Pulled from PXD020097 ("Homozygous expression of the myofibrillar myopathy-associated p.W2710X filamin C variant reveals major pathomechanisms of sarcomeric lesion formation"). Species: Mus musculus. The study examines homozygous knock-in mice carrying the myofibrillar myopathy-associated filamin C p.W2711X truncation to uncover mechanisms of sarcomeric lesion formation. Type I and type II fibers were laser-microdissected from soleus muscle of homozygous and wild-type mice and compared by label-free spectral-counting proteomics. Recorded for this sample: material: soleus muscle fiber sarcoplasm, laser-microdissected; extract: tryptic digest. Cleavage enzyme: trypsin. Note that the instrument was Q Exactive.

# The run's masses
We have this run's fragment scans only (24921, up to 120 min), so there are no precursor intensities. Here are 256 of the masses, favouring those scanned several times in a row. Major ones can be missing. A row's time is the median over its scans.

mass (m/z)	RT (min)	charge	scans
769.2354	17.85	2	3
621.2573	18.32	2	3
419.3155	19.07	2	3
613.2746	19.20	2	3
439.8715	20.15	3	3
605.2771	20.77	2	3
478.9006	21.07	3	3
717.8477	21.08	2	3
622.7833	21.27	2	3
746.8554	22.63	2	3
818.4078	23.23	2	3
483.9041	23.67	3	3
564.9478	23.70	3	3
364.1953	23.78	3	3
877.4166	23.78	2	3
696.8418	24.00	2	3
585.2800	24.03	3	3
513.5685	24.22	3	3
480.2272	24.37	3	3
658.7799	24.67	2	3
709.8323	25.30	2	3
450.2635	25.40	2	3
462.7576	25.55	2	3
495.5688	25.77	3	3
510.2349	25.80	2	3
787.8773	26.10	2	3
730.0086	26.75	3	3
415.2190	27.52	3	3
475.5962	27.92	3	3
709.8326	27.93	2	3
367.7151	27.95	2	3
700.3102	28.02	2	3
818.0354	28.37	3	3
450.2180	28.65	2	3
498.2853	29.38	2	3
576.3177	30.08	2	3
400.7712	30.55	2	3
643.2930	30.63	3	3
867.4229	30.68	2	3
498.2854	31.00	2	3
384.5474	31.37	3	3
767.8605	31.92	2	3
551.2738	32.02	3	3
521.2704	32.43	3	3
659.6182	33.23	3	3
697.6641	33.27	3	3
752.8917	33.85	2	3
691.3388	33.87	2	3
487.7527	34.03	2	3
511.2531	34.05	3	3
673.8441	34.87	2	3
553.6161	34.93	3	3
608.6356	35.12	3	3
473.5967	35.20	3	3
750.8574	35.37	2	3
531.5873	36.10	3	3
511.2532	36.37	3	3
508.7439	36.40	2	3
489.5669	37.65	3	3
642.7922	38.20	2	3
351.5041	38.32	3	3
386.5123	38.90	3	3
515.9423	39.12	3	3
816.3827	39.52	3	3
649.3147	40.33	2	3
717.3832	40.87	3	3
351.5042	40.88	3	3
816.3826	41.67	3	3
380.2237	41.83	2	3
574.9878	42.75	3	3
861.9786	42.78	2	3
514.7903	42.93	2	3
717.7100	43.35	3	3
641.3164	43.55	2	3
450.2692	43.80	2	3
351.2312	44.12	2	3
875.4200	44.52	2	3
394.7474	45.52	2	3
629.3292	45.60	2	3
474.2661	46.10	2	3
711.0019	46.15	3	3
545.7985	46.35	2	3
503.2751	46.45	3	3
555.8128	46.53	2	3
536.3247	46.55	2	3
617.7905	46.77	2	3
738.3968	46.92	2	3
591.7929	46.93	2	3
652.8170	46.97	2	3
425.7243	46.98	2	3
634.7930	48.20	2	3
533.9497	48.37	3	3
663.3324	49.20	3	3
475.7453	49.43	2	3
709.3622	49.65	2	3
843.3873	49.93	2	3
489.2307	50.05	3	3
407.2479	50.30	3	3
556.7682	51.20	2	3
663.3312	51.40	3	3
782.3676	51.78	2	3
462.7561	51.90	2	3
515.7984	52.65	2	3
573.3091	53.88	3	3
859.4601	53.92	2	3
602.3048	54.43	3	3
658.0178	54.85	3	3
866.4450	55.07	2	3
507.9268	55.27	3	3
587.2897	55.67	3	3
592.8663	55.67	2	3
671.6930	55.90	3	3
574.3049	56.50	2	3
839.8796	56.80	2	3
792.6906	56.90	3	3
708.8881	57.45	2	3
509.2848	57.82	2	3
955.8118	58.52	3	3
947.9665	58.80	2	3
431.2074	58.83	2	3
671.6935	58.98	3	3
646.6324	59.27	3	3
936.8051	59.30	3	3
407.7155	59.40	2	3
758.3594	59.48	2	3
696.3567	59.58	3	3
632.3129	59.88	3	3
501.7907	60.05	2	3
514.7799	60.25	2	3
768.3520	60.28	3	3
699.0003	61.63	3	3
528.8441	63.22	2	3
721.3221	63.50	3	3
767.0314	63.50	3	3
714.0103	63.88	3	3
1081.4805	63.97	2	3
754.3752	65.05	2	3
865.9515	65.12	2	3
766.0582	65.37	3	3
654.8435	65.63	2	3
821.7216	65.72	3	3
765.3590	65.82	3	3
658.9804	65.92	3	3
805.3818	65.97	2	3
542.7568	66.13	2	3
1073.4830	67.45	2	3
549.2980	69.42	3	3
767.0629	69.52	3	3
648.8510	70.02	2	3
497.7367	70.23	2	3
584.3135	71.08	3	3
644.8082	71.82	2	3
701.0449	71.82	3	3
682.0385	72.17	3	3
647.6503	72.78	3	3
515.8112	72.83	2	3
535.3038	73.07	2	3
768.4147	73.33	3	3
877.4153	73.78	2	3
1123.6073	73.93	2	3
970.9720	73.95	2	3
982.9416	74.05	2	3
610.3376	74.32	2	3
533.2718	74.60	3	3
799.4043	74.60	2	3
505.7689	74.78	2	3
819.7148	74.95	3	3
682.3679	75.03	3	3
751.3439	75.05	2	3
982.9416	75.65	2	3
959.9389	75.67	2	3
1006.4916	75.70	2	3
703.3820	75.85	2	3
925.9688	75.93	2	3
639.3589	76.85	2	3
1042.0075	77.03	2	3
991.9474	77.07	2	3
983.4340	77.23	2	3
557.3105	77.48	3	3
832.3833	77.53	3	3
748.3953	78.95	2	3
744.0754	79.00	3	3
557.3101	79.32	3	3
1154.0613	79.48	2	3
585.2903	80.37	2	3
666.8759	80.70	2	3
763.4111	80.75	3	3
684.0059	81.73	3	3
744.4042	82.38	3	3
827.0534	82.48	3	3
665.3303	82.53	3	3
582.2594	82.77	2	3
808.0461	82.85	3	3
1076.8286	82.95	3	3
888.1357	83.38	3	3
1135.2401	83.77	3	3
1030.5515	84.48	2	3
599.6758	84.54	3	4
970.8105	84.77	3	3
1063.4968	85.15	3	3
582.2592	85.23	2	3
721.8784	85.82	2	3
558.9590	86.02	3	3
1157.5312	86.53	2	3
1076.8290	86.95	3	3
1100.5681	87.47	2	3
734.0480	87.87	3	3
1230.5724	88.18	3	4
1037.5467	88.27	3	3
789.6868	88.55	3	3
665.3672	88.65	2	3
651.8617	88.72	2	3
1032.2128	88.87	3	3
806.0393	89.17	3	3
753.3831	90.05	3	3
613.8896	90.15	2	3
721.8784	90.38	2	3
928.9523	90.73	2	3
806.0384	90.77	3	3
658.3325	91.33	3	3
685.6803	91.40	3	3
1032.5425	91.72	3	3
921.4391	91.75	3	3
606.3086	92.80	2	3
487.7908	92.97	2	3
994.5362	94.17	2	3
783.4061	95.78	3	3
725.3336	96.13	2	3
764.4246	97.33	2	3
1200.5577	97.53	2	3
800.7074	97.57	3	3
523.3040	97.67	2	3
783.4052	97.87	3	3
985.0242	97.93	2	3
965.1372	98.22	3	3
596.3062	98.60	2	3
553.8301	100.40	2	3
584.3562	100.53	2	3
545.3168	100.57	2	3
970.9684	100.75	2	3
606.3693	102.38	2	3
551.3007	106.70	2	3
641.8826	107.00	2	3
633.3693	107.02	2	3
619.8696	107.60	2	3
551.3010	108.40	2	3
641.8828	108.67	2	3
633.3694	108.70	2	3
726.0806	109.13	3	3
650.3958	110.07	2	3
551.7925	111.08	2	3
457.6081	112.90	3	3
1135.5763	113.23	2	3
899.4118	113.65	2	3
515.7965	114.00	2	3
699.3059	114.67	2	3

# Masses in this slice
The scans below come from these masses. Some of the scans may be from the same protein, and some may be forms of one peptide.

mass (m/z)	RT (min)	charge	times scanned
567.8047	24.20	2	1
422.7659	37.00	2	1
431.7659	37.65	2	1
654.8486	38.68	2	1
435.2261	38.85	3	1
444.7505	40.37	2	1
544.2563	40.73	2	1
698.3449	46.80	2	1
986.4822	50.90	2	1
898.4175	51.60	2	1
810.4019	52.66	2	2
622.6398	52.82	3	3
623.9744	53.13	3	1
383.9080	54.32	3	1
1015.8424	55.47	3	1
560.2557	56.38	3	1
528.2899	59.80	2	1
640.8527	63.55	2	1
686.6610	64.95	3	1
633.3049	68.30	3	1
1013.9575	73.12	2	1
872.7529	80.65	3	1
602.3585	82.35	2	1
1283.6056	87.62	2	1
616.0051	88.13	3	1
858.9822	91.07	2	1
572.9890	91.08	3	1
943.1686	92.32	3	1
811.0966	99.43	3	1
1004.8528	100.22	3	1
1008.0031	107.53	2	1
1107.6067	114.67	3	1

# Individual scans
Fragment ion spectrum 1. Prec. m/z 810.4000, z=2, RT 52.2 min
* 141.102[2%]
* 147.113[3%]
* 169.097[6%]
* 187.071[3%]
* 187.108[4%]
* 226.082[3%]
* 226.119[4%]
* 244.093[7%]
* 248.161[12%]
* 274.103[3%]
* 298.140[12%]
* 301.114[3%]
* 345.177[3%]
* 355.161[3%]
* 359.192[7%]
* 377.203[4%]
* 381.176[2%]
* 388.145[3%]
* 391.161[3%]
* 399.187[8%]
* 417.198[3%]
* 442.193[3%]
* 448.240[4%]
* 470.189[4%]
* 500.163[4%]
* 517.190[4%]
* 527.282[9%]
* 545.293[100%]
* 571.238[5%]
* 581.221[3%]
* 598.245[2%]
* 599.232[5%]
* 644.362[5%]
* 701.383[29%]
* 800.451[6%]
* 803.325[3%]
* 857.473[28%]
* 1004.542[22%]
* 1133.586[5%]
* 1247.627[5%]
Best candidate: VSGENEFGVGVPAETK
Posterior probability: 99%
Protein: Titin (Ttn, A2ASS6)
Fragment ions: y5 (545.29) | y7 (701.38) | y9 (857.47) | y10 (1004.54) | y2 (248.16) | internal-PAE (298.14) | y5-18 (527.28) | internal-PAET (399.19) | y3-18 (359.19) | internal-EN (244.09) | y8 (800.45) | b2-18 (169.10) | y12 (1247.63) | y11 (1133.59) | b6-17 (599.23) | y6 (644.36) | y3 (377.20) | y4 (448.24) | b3-18 (226.12) | b2 (187.11) | b5-17 (470.19) | internal-SGEN (388.15) | internal-EN-18 (226.08) | b8-17 (803.33) | internal-SGE (274.10) | internal-GEN (301.11) | internal-GE (187.07) | internal-NEF (391.16) | b4-18 (355.16) | y1 (147.11) | b6-18 (598.25)

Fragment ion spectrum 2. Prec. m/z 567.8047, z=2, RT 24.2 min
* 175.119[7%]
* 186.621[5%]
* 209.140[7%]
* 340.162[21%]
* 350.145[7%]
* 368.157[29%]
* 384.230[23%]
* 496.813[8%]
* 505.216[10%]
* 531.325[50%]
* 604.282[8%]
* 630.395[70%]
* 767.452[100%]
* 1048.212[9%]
Best candidate: [Formyl]-TTHHVVSGLR
Posterior probability: 35%
Not ruled out: none of these (65%)
Protein: Titin (Ttn, A2ASS6), if the peptide is right
Fragment ions: y7 (767.45) | y6 (630.40) | y5 (531.33) | b3 (368.16) | y7^2 (384.23) | a3 (340.16) | b4 (505.22) | b5 (604.28) | y1 (175.12) | b3-18 (350.15)

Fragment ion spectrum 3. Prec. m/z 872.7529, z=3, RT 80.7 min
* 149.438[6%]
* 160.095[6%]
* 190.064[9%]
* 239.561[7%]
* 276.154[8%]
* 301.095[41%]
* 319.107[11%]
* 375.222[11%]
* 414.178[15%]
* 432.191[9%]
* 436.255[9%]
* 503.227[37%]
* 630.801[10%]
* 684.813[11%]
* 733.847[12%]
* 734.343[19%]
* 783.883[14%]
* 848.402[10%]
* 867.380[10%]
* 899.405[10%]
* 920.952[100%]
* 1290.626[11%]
Best candidate: [Carbamidomethyl]-C[Carbamidomethyl]TLAWSPPLQDGGSDISHYVVEK
Posterior probability: 40%
Not ruled out: none of these (60%)
Protein: Titin (Ttn, A2ASS6), if the peptide is right
Fragment ions: y17^2 (920.95) | b2-18 (301.10) | b4 (503.23) | b3-18 (414.18) | b2 (319.11) | y12 (1290.63) | y3 (375.22) | b3 (432.19) | internal-PPLQ (436.26) | a1 (190.06) | y2 (276.15)

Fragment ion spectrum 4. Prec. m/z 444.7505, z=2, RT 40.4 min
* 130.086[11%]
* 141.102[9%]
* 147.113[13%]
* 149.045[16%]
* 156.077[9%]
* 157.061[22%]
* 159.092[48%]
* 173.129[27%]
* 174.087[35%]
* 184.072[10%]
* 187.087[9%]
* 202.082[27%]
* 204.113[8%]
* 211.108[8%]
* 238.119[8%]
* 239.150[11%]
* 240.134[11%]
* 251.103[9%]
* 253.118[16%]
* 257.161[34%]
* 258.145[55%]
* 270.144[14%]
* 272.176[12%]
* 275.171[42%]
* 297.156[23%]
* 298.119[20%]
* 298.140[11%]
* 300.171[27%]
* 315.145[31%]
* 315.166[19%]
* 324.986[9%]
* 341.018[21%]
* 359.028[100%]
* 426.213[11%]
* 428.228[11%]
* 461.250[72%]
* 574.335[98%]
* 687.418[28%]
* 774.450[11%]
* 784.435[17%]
Best candidate: NSILWQK
Posterior probability: 99%
Protein: Titin (Ttn, A2ASS6)
Fragment ions: y4 (574.34) | y3 (461.25) | y2-17 (258.15) | imm W (159.09) | y2 (275.17) | a2 (174.09) | y2-18 (257.16) | internal-WQ (315.15) | y5 (687.42) | b2 (202.08) | internal-LW (300.17) | b3-18 (297.16) | b3 (315.17) | y1 (147.11) | internal-LW-28 (272.18) | y6 (774.45) | internal-LWQ (428.23) | b3-17 (298.14) | y1-17 (130.09) | b2-18 (184.07)

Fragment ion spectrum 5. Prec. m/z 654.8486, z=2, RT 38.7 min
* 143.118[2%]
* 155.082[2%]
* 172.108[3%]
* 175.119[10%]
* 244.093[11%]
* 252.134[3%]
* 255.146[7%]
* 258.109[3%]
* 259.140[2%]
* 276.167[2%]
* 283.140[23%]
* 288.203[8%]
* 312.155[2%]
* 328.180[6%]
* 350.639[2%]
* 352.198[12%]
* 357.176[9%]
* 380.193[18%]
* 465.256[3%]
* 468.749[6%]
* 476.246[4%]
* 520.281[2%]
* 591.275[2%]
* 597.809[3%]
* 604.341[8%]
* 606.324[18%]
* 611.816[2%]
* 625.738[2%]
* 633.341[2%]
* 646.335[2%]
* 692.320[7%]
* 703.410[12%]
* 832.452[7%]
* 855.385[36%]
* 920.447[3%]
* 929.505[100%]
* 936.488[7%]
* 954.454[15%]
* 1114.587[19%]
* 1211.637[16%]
Best candidate: PPGQPEVTNITR
Posterior probability: 99%
Protein: Titin (Ttn, A2ASS6)
Fragment ions: y8 (929.51) | internal-PGQ (283.14) | y10 (1114.59) | y11^2 (606.32) | b4 (380.19) | y11 (1211.64) | y6 (703.41) | a4 (352.20) | y1 (175.12) | y5 (604.34) | y7 (832.45) | b3 (252.13) | y8^2 (465.26) | y11-17^2 (597.81) | b9 (920.45) | y9-18^2 (520.28) | prec-17^2 (646.34) | y2-17 (259.14) | y2 (276.17) | internal-PG (155.08)

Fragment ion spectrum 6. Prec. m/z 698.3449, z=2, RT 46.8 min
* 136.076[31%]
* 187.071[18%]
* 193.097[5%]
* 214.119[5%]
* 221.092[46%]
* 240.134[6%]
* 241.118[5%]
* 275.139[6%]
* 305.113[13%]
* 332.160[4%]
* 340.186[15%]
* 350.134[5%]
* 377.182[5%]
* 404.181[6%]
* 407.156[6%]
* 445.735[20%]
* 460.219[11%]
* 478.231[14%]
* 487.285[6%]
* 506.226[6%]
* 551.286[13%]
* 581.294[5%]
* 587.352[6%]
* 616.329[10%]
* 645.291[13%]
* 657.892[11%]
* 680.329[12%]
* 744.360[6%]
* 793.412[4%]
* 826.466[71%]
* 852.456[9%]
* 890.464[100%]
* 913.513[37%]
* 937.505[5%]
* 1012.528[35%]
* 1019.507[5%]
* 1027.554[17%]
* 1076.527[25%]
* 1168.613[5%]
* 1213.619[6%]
Best candidate: YGVGEPLESM[Oxidation]AVK
Posterior probability: 99%
Protein: Titin (Ttn, A2ASS6)
Fragment ions: y8 (890.46) | y8-64 (826.47) | b2 (221.09) | y10-64 (1012.53) | imm Y (136.08) | y10 (1076.53) | y8^2 (445.74) | internal-GE (187.07) | internal-EPL (340.19) | a5 (478.23) | y5 (551.29) | internal-PLESM[Oxidation]A (645.29) | y6 (680.33) | y6-64 (616.33) | b5 (506.23) | y5-64 (487.29) | internal-GVG (214.12) | b4 (377.18) | a2 (193.10) | y9 (1019.51) | y7 (793.41)

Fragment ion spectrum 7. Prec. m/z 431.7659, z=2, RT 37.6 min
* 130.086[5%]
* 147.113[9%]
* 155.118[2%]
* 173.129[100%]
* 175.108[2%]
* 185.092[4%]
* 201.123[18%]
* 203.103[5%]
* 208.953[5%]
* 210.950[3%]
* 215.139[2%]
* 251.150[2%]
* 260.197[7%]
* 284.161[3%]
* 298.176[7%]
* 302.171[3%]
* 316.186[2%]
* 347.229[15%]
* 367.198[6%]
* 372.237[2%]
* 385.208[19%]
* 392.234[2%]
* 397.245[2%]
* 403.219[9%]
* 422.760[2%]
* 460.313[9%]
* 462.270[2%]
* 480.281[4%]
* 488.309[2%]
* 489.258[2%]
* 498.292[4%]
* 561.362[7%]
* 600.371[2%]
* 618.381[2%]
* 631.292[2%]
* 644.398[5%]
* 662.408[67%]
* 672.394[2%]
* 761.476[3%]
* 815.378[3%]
Best candidate: TVTTLSIK
Posterior probability: 99%
Protein: Titin (Ttn, A2ASS6)
Fragment ions: a2 (173.13) | y6 (662.41) | b4-18 (385.21) | b2 (201.12) | y3 (347.23) | y4 (460.31) | b4 (403.22) | y1 (147.11) | y5 (561.36) | internal-TTL-18 (298.18) | y2 (260.20) | y1-17 (130.09) | internal-TT (203.10) | y6-18 (644.40) | internal-TT-18 (185.09) | b5-18 (498.29) | b3-18 (284.16) | y7 (761.48) | b3 (302.17) | internal-TT-28 (175.11) | y7-18^2 (372.24) | internal-TTL (316.19) | internal-TL (215.14) | prec-18^2 (422.76)

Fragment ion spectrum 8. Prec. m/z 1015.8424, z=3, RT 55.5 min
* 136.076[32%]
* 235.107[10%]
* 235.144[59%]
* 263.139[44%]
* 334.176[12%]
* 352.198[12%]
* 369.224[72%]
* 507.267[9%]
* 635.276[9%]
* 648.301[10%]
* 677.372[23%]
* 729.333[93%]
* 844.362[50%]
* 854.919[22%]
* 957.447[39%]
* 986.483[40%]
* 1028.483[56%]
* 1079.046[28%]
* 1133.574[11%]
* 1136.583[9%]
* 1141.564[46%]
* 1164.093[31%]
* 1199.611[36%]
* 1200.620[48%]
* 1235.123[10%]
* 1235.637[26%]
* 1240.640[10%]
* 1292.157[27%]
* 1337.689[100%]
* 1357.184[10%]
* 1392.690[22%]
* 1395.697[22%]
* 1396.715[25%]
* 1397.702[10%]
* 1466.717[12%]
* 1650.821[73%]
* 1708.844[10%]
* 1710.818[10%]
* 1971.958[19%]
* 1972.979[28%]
Best candidate: VYAENAAGIGKPSHPSEPVLAIDAC[Carbamidomethyl]EPPR
Posterior probability: 99%
Protein: Titin (Ttn, A2ASS6)
Fragment ions: y12 (1337.69) | y6 (729.33) | y15 (1650.82) | y3 (369.22) | a2 (235.14) | y9 (1028.48) | y7 (844.36) | y10 (1141.56) | b2 (263.14) | y18^2 (986.48) | y8 (957.45) | y23^2 (1199.61) | imm Y (136.08) | y22^2 (1164.09) | y20^2 (1079.05) | y25^2 (1292.16) | b17^2 (854.92) | b14 (1395.70) | y18 (1971.96) | b3 (334.18) | y3-17 (352.20) | y13 (1466.72) | y24^2 (1235.12) | internal-YA (235.11) | y11 (1240.64) | b6 (648.30) | b17 (1708.84) | internal-PSHPSE (635.28)

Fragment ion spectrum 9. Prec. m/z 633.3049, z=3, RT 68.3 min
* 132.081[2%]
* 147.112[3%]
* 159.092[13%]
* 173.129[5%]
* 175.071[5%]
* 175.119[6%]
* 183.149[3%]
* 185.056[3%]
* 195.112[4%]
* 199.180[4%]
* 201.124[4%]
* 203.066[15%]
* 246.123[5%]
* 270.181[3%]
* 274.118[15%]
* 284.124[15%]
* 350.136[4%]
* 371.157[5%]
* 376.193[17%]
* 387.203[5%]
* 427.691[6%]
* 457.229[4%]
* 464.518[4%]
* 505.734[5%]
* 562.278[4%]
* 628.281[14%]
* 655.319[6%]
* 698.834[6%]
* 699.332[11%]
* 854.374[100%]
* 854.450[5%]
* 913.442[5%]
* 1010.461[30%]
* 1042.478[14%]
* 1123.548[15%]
Best candidate: DSVSLSWLK[Formyl]PEHDGGSR
Posterior probability: 90%
Protein: Titin (Ttn, A2ASS6)
Fragment ions: y8 (854.37) | y9 (1010.46) | y4 (376.19) | y10 (1123.55) | b2 (203.07) | internal-SW (274.12) | b3-18 (284.12) | y6 (628.28) | imm W (159.09) | y11^2 (655.32) | y12^2 (698.83) | y8^2 (427.69) | y1 (175.12) | a2 (175.07) | internal-SL-28 (173.13) | b4-18 (371.16) | internal-LSW (387.20) | internal-SW-28 (246.12) | y9^2 (505.73) | y10^2 (562.28) | internal-SL (201.12) | internal-LK[Formyl] (270.18) | b2-18 (185.06)

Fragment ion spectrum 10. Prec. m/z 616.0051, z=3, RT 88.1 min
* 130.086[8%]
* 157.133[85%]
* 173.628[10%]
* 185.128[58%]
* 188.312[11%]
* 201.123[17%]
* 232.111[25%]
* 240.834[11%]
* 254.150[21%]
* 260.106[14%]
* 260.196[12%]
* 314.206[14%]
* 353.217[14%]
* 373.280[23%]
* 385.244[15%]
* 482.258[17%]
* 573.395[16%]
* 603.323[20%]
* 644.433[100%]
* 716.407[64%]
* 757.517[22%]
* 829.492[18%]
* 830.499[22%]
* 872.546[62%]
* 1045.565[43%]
Best candidate: ALVC[Carbamidomethyl]VENSTDLASILIK
Posterior probability: 90%
Protein: Titin (Ttn, A2ASS6)
Fragment ions: y6 (644.43) | a2 (157.13) | y8 (872.55) | b2 (185.13) | internal-VC[Carbamidomethyl]-28 (232.11) | y3 (373.28) | y7 (757.52) | internal-SI (201.12) | y5 (573.40) | internal-LASI (385.24) | internal-VC[Carbamidomethyl] (260.11) | y6-17^2 (314.21) | y2 (260.20) | y1-17 (130.09)

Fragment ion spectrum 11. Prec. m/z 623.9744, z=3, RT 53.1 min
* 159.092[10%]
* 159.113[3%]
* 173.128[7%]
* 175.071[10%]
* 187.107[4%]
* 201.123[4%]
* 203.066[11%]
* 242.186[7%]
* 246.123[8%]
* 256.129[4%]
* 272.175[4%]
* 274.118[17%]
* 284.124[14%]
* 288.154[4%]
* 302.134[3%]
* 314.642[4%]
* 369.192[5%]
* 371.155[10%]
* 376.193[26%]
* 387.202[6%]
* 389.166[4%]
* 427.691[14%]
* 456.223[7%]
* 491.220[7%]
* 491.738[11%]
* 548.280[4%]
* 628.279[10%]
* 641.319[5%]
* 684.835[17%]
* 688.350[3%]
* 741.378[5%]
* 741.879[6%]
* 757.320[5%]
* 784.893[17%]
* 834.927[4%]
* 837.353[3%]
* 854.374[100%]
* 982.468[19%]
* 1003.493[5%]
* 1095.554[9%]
Compared with scan 9, this peptide measures about 27.99 Da lighter. Recurring here: that scan's b2, y4, y6, y8 and y8^2. Moved by the same mass, divided by the ion's charge: scan 9's y9 to 982.47, y9^2 to 491.74, y10 to 1095.55, y10^2 to 548.28, y11^2 to 641.32.
Best candidate: DSVSLSWLKPEHDGGSR
Posterior probability: 99%
Protein: Titin (Ttn, A2ASS6)
Fragment ions: y8 (854.37) | y4 (376.19) | y9 (982.47) | y14^2 (784.89) | y12^2 (684.84) | internal-SW (274.12) | b3-18 (284.12) | y8^2 (427.69) | b2 (203.07) | y9^2 (491.74) | a2 (175.07) | b4-18 (371.16) | imm W (159.09) | y6 (628.28) | y10 (1095.55) | internal-SW-28 (246.12) | y5 (491.22) | internal-LK (242.19) | internal-SL-28 (173.13) | y13^2 13C (741.88) | internal-LSW (387.20) | y11^2 (641.32) | internal-LSW-18 (369.19) | y7 (757.32) | y13^2 (741.38) | y10^2 (548.28) | b4 (389.17) | internal-SL (201.12) | internal-SV (187.11) | y6^2 (314.64) | internal-SLS (288.15) | b3 (302.13) | internal-SV-28 (159.11) | y8-17 (837.35)

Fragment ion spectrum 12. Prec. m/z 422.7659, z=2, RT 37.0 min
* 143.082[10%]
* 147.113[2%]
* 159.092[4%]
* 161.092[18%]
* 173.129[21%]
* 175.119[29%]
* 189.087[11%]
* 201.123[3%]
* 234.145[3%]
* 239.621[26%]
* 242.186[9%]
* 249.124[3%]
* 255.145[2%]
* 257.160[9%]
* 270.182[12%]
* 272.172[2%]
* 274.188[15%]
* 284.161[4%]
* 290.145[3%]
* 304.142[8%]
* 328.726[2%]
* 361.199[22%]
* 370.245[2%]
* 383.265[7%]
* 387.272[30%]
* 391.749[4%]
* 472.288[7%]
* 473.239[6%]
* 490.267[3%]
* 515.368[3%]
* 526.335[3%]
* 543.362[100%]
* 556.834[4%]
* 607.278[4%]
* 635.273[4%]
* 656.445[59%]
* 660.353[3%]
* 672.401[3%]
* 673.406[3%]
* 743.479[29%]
Best candidate: TSIK[Formyl]IVR
Posterior probability: 90%
Protein: Titin (Ttn, A2ASS6)
Fragment ions: y4 (543.36) | y5 (656.45) | y3 (387.27) | y6 (743.48) | y1 (175.12) | internal-SI-28 (173.13) | a2 (161.09) | y2 (274.19) | internal-IK[Formyl] (270.18) | b2 (189.09) | internal-IK[Formyl]-28 (242.19) | y2-17 (257.16) | internal-IK[Formyl]I (383.27) | b3-18 (284.16) | y4-17 (526.34) | internal-SI (201.12) | y3-17 (370.25) | y5^2 (328.73)

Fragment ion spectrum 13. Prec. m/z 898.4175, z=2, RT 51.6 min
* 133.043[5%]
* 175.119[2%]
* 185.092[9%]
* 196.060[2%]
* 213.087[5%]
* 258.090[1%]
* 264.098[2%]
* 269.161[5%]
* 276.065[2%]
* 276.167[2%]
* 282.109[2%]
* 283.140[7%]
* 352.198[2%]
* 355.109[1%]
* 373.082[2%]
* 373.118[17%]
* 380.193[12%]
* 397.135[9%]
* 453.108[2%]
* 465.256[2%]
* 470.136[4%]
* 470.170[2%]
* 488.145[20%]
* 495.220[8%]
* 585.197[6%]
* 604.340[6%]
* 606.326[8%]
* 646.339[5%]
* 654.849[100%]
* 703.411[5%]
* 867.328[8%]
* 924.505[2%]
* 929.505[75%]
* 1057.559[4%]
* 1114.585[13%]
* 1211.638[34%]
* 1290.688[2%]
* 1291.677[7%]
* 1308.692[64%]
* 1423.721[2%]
Compared with scan 5, this peptide measures about 487.14 Da heavier. Recurring here: that scan's y2, y5, y6, y8, y8^2, y10, y11 and y11^2. Moved by the same mass: scan 5's b4 to 867.33 (b8 here).
Best candidate: DPC[Carbamidomethyl]DPPGQPEVTNITR
Posterior probability: 99%
Protein: Titin (Ttn, A2ASS6)
Fragment ions: y12^2 (654.85) | y8 (929.51) | y12 (1308.69) | y11 (1211.64) | b4 (488.15) | b3 (373.12) | y10 (1114.59) | internal-PPGQ (380.19) | a2 (185.09) | b8 (867.33) | y11^2 (606.33) | internal-PGQ (283.14) | b5 (585.20) | y5 (604.34) | b2 (213.09) | y12-17^2 (646.34) | y6 (703.41) | imm C(cam) (133.04) | y9 (1057.56) | b4-18 (470.14) | y1 (175.12) | internal-C[Carbamidomethyl]D (276.07) | y13 (1423.72) | y8^2 (465.26) | y2 (276.17) | y12-18 (1290.69) | internal-PC[Carbamidomethyl]DP (470.17) | internal-PC[Carbamidomethyl] (258.09) | b3-18 (355.11)

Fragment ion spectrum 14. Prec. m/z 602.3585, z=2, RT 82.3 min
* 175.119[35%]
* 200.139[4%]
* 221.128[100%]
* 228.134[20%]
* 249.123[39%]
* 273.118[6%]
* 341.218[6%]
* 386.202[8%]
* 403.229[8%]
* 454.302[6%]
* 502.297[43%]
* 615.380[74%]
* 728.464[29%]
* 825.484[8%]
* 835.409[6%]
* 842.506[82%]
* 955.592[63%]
Best candidate: TFINIIVLDR
Posterior probability: 99%
Protein: Titin (Ttn, A2ASS6)
Fragment ions: a2 (221.13) | y7 (842.51) | y5 (615.38) | y8 (955.59) | y4 (502.30) | b2 (249.12) | y1 (175.12) | y6 (728.46) | internal-IN (228.13) | y7-17 (825.48) | y3-17 (386.20) | y3 (403.23) | internal-INI (341.22) | y2-17 (273.12) | internal-INII (454.30) | internal-IN-28 (200.14)

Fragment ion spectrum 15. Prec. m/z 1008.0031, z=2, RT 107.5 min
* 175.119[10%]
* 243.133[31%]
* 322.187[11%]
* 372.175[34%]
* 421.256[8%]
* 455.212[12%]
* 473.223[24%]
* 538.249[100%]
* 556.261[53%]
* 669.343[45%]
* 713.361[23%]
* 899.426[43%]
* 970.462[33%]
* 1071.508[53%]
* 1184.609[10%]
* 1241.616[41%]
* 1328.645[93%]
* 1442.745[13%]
Best candidate: [Formyl]-TLETTISGLTAGEEYVFR
Posterior probability: 85%
Not ruled out: T[Formyl]LETTISGLTAGEEYVFR (5%)
Same sequence; the site is what is uncertain.
Protein: Titin (Ttn, A2ASS6)
Fragment ions (top candidate): y12 (1328.65) | y9 (1071.51) | b5-18 (556.26) | b6-18 (669.34) | y7 (899.43) | y11 (1241.62) | b3 (372.18) | y8 (970.46) | b2 (243.13) | b4 (473.22) | y5 (713.36) | b4-18 (455.21) | y2 (322.19) | y1 (175.12) | y3 (421.26)

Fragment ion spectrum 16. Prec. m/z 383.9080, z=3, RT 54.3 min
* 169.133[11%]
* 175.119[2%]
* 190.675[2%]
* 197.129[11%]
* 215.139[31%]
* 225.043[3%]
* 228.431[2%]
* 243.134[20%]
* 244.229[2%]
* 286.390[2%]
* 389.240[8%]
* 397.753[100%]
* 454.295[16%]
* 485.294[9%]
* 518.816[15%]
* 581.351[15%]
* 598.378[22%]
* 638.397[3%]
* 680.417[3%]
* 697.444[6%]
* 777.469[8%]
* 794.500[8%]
Best candidate: IEIPVIGRPR
Posterior probability: 99%
Protein: Titin (Ttn, A2ASS6)
Fragment ions: y7^2 (397.75) | a2 (215.14) | y5 (598.38) | b2 (243.13) | y8^2 (454.30) | y5-17 (581.35) | y9^2 (518.82) | internal-PV-28 (169.13) | internal-PV (197.13) | y4 (485.29) | y7-17 (777.47) | y7-17^2 (389.24) | y7 (794.50) | y6 (697.44) | y6-17 (680.42) | y1 (175.12)

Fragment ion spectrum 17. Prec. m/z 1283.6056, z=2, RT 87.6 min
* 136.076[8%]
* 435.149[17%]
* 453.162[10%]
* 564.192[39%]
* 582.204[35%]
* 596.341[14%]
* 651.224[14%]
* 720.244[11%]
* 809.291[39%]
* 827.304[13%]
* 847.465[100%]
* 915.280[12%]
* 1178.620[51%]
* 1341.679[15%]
Best candidate: [Formyl]-SSYSESSAVVAEYPFSPPGPPGTPK
Posterior probability: 40%
Not ruled out: none of these (60%)
Protein: Titin (Ttn, A2ASS6), if the peptide is right
Fragment ions: y9 (847.47) | y12 (1178.62) | b5-18 (564.19) | b8-18 (809.29) | b5 (582.20) | b4-18 (435.15) | y13 (1341.68) | b6-18 (651.22) | y6 (596.34) | b8 (827.30) | b4 (453.16) | imm Y (136.08)

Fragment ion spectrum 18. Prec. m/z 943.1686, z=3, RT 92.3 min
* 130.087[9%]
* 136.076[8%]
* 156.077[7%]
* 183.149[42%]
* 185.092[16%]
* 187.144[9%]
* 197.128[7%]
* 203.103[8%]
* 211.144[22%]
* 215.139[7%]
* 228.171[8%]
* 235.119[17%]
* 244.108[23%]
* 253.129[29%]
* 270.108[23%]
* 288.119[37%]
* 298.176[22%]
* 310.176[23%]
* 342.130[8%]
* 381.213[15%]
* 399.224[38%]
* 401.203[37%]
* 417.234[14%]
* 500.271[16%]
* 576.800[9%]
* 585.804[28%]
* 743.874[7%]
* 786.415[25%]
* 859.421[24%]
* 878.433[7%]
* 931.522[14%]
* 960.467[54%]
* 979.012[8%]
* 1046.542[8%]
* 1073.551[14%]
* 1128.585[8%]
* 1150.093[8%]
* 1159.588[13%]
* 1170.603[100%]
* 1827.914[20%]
Best candidate: TTITIGWVKPLFDGGAPITGYTVEYK
Posterior probability: 90%
Protein: Titin (Ttn, A2ASS6)
Fragment ions: y10 (1170.60) | y8 (960.47) | internal-PL-28 (183.15) | b4-18 (399.22) | y10^2 (585.80) | y7 (859.42) | y2 (310.18) | internal-GW (244.11) | b3-18 (298.18) | internal-PL (211.14) | y17 (1827.91) | b2-18 (185.09) | y9 (1073.55) | b4 (417.23) | y1-17 (130.09) | internal-TI-28 (187.14) | y10-18^2 (576.80) | b2 (203.10) | imm Y (136.08) | internal-VK (228.17) | internal-TI (215.14) | internal-TI-18 (197.13)

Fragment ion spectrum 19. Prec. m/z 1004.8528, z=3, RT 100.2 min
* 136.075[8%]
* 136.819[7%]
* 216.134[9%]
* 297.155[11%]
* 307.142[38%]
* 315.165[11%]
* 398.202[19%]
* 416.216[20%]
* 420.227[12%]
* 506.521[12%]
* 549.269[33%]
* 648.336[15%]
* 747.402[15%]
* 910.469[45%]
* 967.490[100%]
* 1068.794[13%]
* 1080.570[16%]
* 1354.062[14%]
Best candidate: NSITLAWSKPIYDGGSEILGYVVEIC[Carbamidomethyl]K
Posterior probability: 90%
Protein: Titin (Ttn, A2ASS6)
Fragment ions: y8 (967.49) | y7 (910.47) | y2 (307.14) | y4 (549.27) | b4 (416.22) | b4-18 (398.20) | y9 (1080.57) | y5 (648.34) | y6 (747.40) | y3 (420.23) | b3 (315.17) | b3-18 (297.16) | internal-SK (216.13) | imm Y (136.08)

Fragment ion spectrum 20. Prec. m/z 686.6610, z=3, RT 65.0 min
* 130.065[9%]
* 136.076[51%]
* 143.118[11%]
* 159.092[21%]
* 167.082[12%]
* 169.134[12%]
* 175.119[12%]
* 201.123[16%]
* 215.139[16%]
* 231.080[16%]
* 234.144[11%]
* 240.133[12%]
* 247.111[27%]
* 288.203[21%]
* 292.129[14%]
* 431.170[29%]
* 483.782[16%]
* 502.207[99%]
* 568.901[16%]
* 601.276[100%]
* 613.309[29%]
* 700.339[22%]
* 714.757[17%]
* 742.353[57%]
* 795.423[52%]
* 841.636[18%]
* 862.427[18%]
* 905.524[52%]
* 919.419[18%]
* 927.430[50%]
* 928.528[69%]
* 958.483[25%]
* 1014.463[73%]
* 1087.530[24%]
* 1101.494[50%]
Best candidate: [Carbamidomethyl]-VC[Carbamidomethyl]NAVVSGLSSGQEYQFR
Posterior probability: 75%
Not ruled out: none of these (25%)
Protein: Titin (Ttn, A2ASS6), if the peptide is right
Fragment ions: b5 (601.28) | b4 (502.21) | y8 (1014.46) | y5 (742.35) | imm Y (136.08) | y9 (1101.49) | y7 (927.43) | b3 (431.17) | y4 (613.31) | b6 (700.34) | y16-18^2 (862.43) | internal-LS (201.12) | internal-YQ (292.13) | y1 (175.12)

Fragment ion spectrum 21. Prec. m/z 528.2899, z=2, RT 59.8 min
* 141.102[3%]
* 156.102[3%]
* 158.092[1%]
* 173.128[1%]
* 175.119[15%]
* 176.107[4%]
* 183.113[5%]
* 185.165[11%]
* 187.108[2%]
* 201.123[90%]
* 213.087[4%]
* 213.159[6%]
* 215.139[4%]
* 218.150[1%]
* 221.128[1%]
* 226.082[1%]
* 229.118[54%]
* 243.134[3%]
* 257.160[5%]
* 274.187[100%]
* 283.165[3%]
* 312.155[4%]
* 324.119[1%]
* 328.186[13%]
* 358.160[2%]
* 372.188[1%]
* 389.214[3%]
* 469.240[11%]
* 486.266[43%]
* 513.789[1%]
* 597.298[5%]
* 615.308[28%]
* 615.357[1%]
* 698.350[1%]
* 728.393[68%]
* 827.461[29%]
Best candidate: DLVIEPDVR
Posterior probability: 99%
Protein: Titin (Ttn, A2ASS6)
Fragment ions: y2 (274.19) | a2 (201.12) | y6 (728.39) | b2 (229.12) | y4 (486.27) | y7 (827.46) | y5 (615.31) | y1 (175.12) | b3 (328.19) | internal-LV-28 (185.17) | y4-17 (469.24) | internal-LV (213.16) | y5-18 (597.30) | y2-17 (257.16) | internal-IE-28 (215.14) | internal-PDV (312.16) | internal-PD (213.09) | internal-IE (243.13) | y3 (389.21) | y3-17 (372.19) | y1-17 (158.09)

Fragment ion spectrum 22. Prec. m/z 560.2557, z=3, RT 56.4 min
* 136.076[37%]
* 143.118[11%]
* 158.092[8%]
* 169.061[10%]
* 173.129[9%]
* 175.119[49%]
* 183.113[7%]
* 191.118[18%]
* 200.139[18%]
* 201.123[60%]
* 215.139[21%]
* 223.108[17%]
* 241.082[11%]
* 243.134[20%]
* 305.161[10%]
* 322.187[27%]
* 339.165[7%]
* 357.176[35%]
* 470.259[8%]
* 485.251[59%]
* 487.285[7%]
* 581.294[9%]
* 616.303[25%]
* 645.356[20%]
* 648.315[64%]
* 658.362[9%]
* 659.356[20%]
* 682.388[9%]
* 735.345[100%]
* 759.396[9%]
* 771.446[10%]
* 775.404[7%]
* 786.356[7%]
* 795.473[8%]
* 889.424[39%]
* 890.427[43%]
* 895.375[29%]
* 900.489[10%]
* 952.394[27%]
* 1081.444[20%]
Best candidate: IENLQEGC[Carbamidomethyl]SYYFR
Posterior probability: 95%
Protein: Titin (Ttn, A2ASS6)
Fragment ions: y5 (735.35) | y4 (648.32) | y3 (485.25) | y1 (175.12) | imm Y (136.08) | b3 (357.18) | y6 (895.38) | y2 (322.19) | y7 (952.39) | a2 (215.14) | y8 (1081.44) | b2 (243.13) | y2-17 (305.16) | b5-17 (581.29) | b4 (470.26) | y1-17 (158.09) | b3-18 (339.17)

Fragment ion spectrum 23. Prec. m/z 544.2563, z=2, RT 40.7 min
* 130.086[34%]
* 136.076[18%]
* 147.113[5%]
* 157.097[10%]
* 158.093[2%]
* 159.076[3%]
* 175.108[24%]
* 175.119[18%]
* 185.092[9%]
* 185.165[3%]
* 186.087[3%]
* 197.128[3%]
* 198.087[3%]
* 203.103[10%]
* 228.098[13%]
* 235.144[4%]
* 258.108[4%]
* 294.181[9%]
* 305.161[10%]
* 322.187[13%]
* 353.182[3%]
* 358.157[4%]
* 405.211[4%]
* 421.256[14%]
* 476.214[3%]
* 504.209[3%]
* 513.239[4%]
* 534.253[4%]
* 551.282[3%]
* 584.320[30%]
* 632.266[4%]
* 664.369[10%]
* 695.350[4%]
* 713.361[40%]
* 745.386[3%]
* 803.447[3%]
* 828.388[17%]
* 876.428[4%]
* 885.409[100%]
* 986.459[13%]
Best candidate: TTGDEYVFR
Posterior probability: 99%
Protein: Titin (Ttn, A2ASS6)
Fragment ions: y7 (885.41) | y5 (713.36) | y4 (584.32) | a2 (175.11) | y1 (175.12) | imm Y (136.08) | y6 (828.39) | y3 (421.26) | y8 (986.46) | y2 (322.19) | b2 (203.10) | y2-17 (305.16) | b2-18 (185.09) | y5-18 (695.35) | internal-TG (159.08) | y1-17 (158.09)

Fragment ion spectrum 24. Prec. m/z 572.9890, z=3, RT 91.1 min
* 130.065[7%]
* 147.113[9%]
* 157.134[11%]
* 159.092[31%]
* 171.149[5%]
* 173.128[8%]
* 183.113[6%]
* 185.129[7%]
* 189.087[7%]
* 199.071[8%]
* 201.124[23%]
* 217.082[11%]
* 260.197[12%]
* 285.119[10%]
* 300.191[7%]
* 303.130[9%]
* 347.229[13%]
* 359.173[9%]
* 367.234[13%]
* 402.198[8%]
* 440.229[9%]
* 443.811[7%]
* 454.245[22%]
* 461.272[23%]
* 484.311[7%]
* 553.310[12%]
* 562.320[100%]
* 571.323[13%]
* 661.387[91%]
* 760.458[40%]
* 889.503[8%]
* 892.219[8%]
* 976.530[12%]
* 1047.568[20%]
Best candidate: LAWTVVASEVVTNSLK
Posterior probability: 99%
Protein: Titin (Ttn, A2ASS6)
Fragment ions: y5 (562.32) | y6 (661.39) | y7 (760.46) | imm W (159.09) | internal-TV (201.12) | y4 (461.27) | b4-18 (454.25) | y10 (1047.57) | b5 (571.32) | y3 (347.23) | b5-18 (553.31) | y9 (976.53) | y2 (260.20) | internal-SE (217.08) | a2 (157.13) | internal-TNS-18 (285.12) | internal-TNS (303.13) | internal-AWT (359.17) | y1 (147.11) | y8 (889.50) | internal-SE-18 (199.07) | internal-VTNS (402.20) | internal-TV-28 (173.13) | internal-TVV (300.19) | internal-SE-28 (189.09) | b2 (185.13) | internal-TV-18 (183.11)

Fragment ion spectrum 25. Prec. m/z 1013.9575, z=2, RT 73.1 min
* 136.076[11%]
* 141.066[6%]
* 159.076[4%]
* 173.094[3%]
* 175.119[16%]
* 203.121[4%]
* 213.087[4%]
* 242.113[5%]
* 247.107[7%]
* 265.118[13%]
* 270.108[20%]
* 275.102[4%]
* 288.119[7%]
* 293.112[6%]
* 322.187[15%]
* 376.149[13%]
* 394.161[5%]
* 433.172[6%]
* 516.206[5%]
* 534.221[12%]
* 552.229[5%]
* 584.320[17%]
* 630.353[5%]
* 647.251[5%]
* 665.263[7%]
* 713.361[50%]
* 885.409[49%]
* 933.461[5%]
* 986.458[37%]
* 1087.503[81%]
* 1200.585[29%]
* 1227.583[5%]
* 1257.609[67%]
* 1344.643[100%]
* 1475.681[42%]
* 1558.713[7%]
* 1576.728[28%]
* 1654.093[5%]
Compared with scan 23, this peptide measures about 939.40 Da heavier. Recurring here: that scan's y1, y2, y4, y5, y7 and y8.
Best candidate: GTEYTMSGLTTGDEYVFR
Posterior probability: 99%
Protein: Titin (Ttn, A2ASS6)
Fragment ions: y12 (1344.64) | y9 (1087.50) | y11 (1257.61) | y5 (713.36) | y7 (885.41) | y13 (1475.68) | y8 (986.46) | y10 (1200.59) | y14 (1576.73) | b3-18 (270.11) | y4 (584.32) | y1 (175.12) | y2 (322.19) | internal-TEY-18 (376.15) | internal-YT (265.12) | b5-18 (534.22) | imm Y (136.08) | y14-18 (1558.71) | b3 (288.12) | b6-18 (665.26) | internal-YT-18 (247.11) | b2-18 (141.07) | internal-EY (293.11) | b4-18 (433.17) | b5 (552.23) | internal-TEY (394.16) | internal-EY-18 (275.10) | b2 (159.08)

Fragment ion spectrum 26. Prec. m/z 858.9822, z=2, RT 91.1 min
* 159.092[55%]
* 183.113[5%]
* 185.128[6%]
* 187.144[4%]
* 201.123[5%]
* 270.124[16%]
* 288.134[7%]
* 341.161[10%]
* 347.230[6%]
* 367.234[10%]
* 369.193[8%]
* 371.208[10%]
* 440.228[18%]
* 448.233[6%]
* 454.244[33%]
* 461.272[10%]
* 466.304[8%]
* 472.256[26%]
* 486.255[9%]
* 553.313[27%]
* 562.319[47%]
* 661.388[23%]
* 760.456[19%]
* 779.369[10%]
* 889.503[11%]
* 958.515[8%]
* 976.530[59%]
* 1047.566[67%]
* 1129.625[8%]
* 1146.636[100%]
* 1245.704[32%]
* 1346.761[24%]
The same neutral mass as scan 24, at another charge and at about the same time. The peaks in common include scan 24's y3, y4, y5, y6, y7, y8, y9 and y10.
Best candidate: LAWTVVASEVVTNSLK
Posterior probability: 99%
Protein: Titin (Ttn, A2ASS6)
Fragment ions: y11 (1146.64) | y10 (1047.57) | y9 (976.53) | imm W (159.09) | y5 (562.32) | b4-18 (454.24) | y12 (1245.70) | b5-18 (553.31) | b4 (472.26) | y13 (1346.76) | y6 (661.39) | y7 (760.46) | internal-WT-18 (270.12) | y8 (889.50) | y4 (461.27) | b3 (371.21) | y9-18 (958.52) | internal-WT (288.13) | b2 (185.13) | y3 (347.23) | internal-TV-18 (183.11) | internal-TV (201.12)

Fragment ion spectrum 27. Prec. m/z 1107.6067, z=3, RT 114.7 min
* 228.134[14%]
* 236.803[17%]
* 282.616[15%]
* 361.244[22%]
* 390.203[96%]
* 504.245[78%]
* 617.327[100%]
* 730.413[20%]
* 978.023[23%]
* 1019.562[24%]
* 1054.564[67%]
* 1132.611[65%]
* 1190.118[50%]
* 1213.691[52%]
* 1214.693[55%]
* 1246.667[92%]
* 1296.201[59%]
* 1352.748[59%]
Best candidate: [Formyl]-TFINIIVLDRPGPPTGPVAISDITEESVTLK
Posterior probability: 35%
Not ruled out: none of these (65%)
Protein: Titin (Ttn, A2ASS6), if the peptide is right
Fragment ions: b5 (617.33) | b3 (390.20) | y24^2 (1246.67) | b4 (504.25) | y21^2 (1054.56) | y22^2 (1132.61) | y26^2 (1352.75) | y25^2 (1296.20) | b10 13C (1214.69) | b10 (1213.69) | y23^2 (1190.12) | y9 (1019.56) | y3 (361.24) | b6 (730.41) | internal-IN (228.13)

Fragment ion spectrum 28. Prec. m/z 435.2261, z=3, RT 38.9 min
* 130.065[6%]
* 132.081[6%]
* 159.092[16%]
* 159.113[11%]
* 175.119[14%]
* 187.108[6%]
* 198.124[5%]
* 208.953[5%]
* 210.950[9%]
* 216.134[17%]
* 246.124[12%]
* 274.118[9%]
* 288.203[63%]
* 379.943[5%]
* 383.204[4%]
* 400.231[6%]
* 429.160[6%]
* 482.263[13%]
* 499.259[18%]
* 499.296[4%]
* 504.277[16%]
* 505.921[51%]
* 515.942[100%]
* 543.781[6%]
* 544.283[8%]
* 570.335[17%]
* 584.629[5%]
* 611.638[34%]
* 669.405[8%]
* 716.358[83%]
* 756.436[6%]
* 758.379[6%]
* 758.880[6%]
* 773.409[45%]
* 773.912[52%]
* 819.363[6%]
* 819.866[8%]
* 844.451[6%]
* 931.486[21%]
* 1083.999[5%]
Best candidate: VSWSKPDTDLR
Posterior probability: 99%
Protein: Titin (Ttn, A2ASS6)
Fragment ions: y6 (716.36) | y2 (288.20) | y8 (931.49) | imm W (159.09) | y4 (504.28) | y1 (175.12) | a2 (159.11) | b2 (187.11) | y7 (844.45) | internal-PDTD (429.16)

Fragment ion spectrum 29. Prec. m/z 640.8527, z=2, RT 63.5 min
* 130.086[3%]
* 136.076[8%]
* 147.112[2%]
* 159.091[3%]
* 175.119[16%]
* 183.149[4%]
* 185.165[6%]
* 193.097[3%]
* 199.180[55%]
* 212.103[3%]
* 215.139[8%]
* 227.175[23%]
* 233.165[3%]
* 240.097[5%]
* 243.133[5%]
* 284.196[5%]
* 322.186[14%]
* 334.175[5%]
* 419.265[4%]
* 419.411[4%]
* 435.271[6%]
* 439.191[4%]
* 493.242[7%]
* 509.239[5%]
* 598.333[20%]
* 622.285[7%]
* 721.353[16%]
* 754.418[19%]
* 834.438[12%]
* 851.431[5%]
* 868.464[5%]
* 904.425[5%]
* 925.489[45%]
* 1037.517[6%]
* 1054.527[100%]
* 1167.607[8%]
Best candidate: LLEGNK[Formyl]YIFR
Posterior probability: 90%
Protein: Titin (Ttn, A2ASS6)
Fragment ions: y8 (1054.53) | a2 (199.18) | y7 (925.49) | b2 (227.18) | y4 (598.33) | y5 (754.42) | y1 (175.12) | y2 (322.19) | internal-LE-28 (215.14) | imm Y (136.08) | y9 (1167.61) | y3 (435.27) | y6-17 (851.43) | y6 (868.46) | internal-LE (243.13)

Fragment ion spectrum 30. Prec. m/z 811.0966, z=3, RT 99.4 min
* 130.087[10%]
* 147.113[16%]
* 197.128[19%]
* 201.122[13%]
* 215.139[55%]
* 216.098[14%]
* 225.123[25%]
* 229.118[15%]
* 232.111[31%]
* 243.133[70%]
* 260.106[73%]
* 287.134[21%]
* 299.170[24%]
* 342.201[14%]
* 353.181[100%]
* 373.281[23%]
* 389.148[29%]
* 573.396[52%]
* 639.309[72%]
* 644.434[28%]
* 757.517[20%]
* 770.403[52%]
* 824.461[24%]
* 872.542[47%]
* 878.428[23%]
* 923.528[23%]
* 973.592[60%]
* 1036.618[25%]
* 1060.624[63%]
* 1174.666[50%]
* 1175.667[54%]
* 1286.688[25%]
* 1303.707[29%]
Compared with scan 10, this peptide measures about 585.27 Da heavier. Recurring here: that scan's y3, y5, y6, y7 and y8. Shifted by that mass: scan 10's b2 to 770.40 (b7 here).
Best candidate: ELQTNALVC[Carbamidomethyl]VENSTDLASILIK
Posterior probability: 99%
Protein: Titin (Ttn, A2ASS6)
Fragment ions: b3-18 (353.18) | internal-VC[Carbamidomethyl] (260.11) | b6-18 (639.31) | b2 (243.13) | y10 (1060.62) | y9 (973.59) | a2 (215.14) | y11 13C (1175.67) | y5 (573.40) | b7 (770.40) | y11 (1174.67) | y8 (872.54) | internal-VC[Carbamidomethyl]-28 (232.11) | y12 (1303.71) | internal-C[Carbamidomethyl]VE (389.15) | y6 (644.43) | y12-17 (1286.69) | b2-18 (225.12) | internal-NAL (299.17) | y3 (373.28) | internal-TNA (287.13) | y7 (757.52) | y1 (147.11) | internal-VE (229.12) | internal-TN (216.10) | internal-SI (201.12) | y1-17 (130.09)

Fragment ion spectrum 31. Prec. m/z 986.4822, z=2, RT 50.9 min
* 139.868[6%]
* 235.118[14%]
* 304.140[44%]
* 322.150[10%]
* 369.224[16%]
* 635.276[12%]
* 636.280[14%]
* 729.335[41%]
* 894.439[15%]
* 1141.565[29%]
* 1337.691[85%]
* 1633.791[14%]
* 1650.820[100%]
Compared with scan 8, this peptide measures about 1073.56 Da lighter. Shared peaks include that scan's y3, y6, y10, y12 and y15. Moved by the same mass: that scan's b14 to 322.15 (b3 here), b17 to 635.28 (b6 here).
Best candidate: PSHPSEPVLAIDAC[Carbamidomethyl]EPPR
Posterior probability: 90%
Protein: Titin (Ttn, A2ASS6)
Fragment ions: y15 (1650.82) | y12 (1337.69) | b3-18 (304.14) | y6 (729.34) | y10 (1141.57) | y3 (369.22) | y16^2 (894.44) | internal-HP (235.12) | y15-17 (1633.79) | b6 (635.28) | b3 (322.15)

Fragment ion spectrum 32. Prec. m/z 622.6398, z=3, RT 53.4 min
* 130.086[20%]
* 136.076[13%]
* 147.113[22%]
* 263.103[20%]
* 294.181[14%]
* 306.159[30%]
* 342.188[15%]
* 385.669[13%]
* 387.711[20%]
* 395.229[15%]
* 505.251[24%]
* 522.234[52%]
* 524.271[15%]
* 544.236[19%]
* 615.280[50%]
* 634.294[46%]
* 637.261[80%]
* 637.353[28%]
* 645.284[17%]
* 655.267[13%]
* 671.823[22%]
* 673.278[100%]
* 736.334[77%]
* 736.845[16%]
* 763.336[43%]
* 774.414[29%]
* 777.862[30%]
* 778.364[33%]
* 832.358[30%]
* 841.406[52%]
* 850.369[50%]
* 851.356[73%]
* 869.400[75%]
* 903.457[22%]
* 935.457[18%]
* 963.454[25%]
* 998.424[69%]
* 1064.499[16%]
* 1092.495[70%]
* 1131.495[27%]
Best candidate: KAYATITNNC[Trioxidation]TKNTFK
Posterior probability: 30%
Not ruled out: none of these (70%)
Protein: Titin (Ttn, A2ASS6), if the peptide is right
Fragment ions: b13^2 (736.33) | y15^2 (869.40) | b11^2 (615.28) | b14-17^2 (778.36) | b14-18^2 (777.86) | y1 (147.11) | y1-17 (130.09) | y3 (395.23) | y2 (294.18) | imm Y (136.08)

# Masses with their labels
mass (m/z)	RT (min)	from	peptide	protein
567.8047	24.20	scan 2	[Formyl]-TTHHVVSGLR (only a guess)	Ttn, if the peptide is right
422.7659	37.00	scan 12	TSIK[Formyl]IVR	Ttn
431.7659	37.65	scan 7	TVTTLSIK	Ttn
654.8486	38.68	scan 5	PPGQPEVTNITR	Ttn
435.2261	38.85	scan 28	VSWSKPDTDLR	Ttn
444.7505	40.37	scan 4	NSILWQK	Ttn
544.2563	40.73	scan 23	TTGDEYVFR	Ttn
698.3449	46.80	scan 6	YGVGEPLESM[Oxidation]AVK	Ttn
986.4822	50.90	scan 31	PSHPSEPVLAIDAC[Carbamidomethyl]EPPR	Ttn
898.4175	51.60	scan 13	DPC[Carbamidomethyl]DPPGQPEVTNITR	Ttn
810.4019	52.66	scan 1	VSGENEFGVGVPAETK	Ttn
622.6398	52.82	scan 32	KAYATITNNC[Trioxidation]TKNTFK (only a guess)	Ttn, if the peptide is right
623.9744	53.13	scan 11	DSVSLSWLKPEHDGGSR	Ttn
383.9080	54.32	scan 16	IEIPVIGRPR	Ttn
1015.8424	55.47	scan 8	VYAENAAGIGKPSHPSEPVLAIDAC[Carbamidomethyl]EPPR	Ttn
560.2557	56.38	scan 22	IENLQEGC[Carbamidomethyl]SYYFR	Ttn
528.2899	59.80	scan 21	DLVIEPDVR	Ttn
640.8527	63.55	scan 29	LLEGNK[Formyl]YIFR	Ttn
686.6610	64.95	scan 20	[Carbamidomethyl]-VC[Carbamidomethyl]NAVVSGLSSGQEYQFR (uncertain)	Ttn, if the peptide is right
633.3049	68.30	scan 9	DSVSLSWLK[Formyl]PEHDGGSR	Ttn
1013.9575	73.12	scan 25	GTEYTMSGLTTGDEYVFR	Ttn
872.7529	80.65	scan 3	[Carbamidomethyl]-C[Carbamidomethyl]TLAWSPPLQDGGSDISHYVVEK (only a guess)	Ttn, if the peptide is right
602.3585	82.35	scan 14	TFINIIVLDR	Ttn
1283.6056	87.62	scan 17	[Formyl]-SSYSESSAVVAEYPFSPPGPPGTPK (only a guess)	Ttn, if the peptide is right
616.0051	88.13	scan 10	ALVC[Carbamidomethyl]VENSTDLASILIK	Ttn
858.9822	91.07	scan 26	LAWTVVASEVVTNSLK	Ttn
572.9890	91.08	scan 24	LAWTVVASEVVTNSLK	Ttn
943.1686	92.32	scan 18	TTITIGWVKPLFDGGAPITGYTVEYK	Ttn
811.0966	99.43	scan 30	ELQTNALVC[Carbamidomethyl]VENSTDLASILIK	Ttn
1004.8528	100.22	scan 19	NSITLAWSKPIYDGGSEILGYVVEIC[Carbamidomethyl]K	Ttn
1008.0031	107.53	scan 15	[Formyl]-TLETTISGLTAGEEYVFR (site uncertain)	Ttn
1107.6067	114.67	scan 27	[Formyl]-TFINIIVLDRPGPPTGPVAISDITEESVTLK (only a guess)	Ttn, if the peptide is right

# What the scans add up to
- Scans 1, 4, 5, 6, 7, 8, 9, 10, 11, 12, 13, 14, 15, 16, 18, 19, 21, 22, 23, 24, 25, 26, 28, 29, 30 and 31: 24 peptides of Titin (Ttn, A2ASS6). These scans cover residues 25014-25022, 25553-25568, 25572-25581, 25723-25749, 26120-26129, 27048-27060, 27139-27156, 27237-27244, 27333-27339, 27472-27487, 27752-27764, 27887-27912, 27928-27945, 28007-28017, 28140-28155, 28178-28194, 28349-28358, 28501-28507, 28533-28561 and 28701-28722 of its 35213 residues. Scans 2, 3, 17, 20, 27 and 32 may belong here too.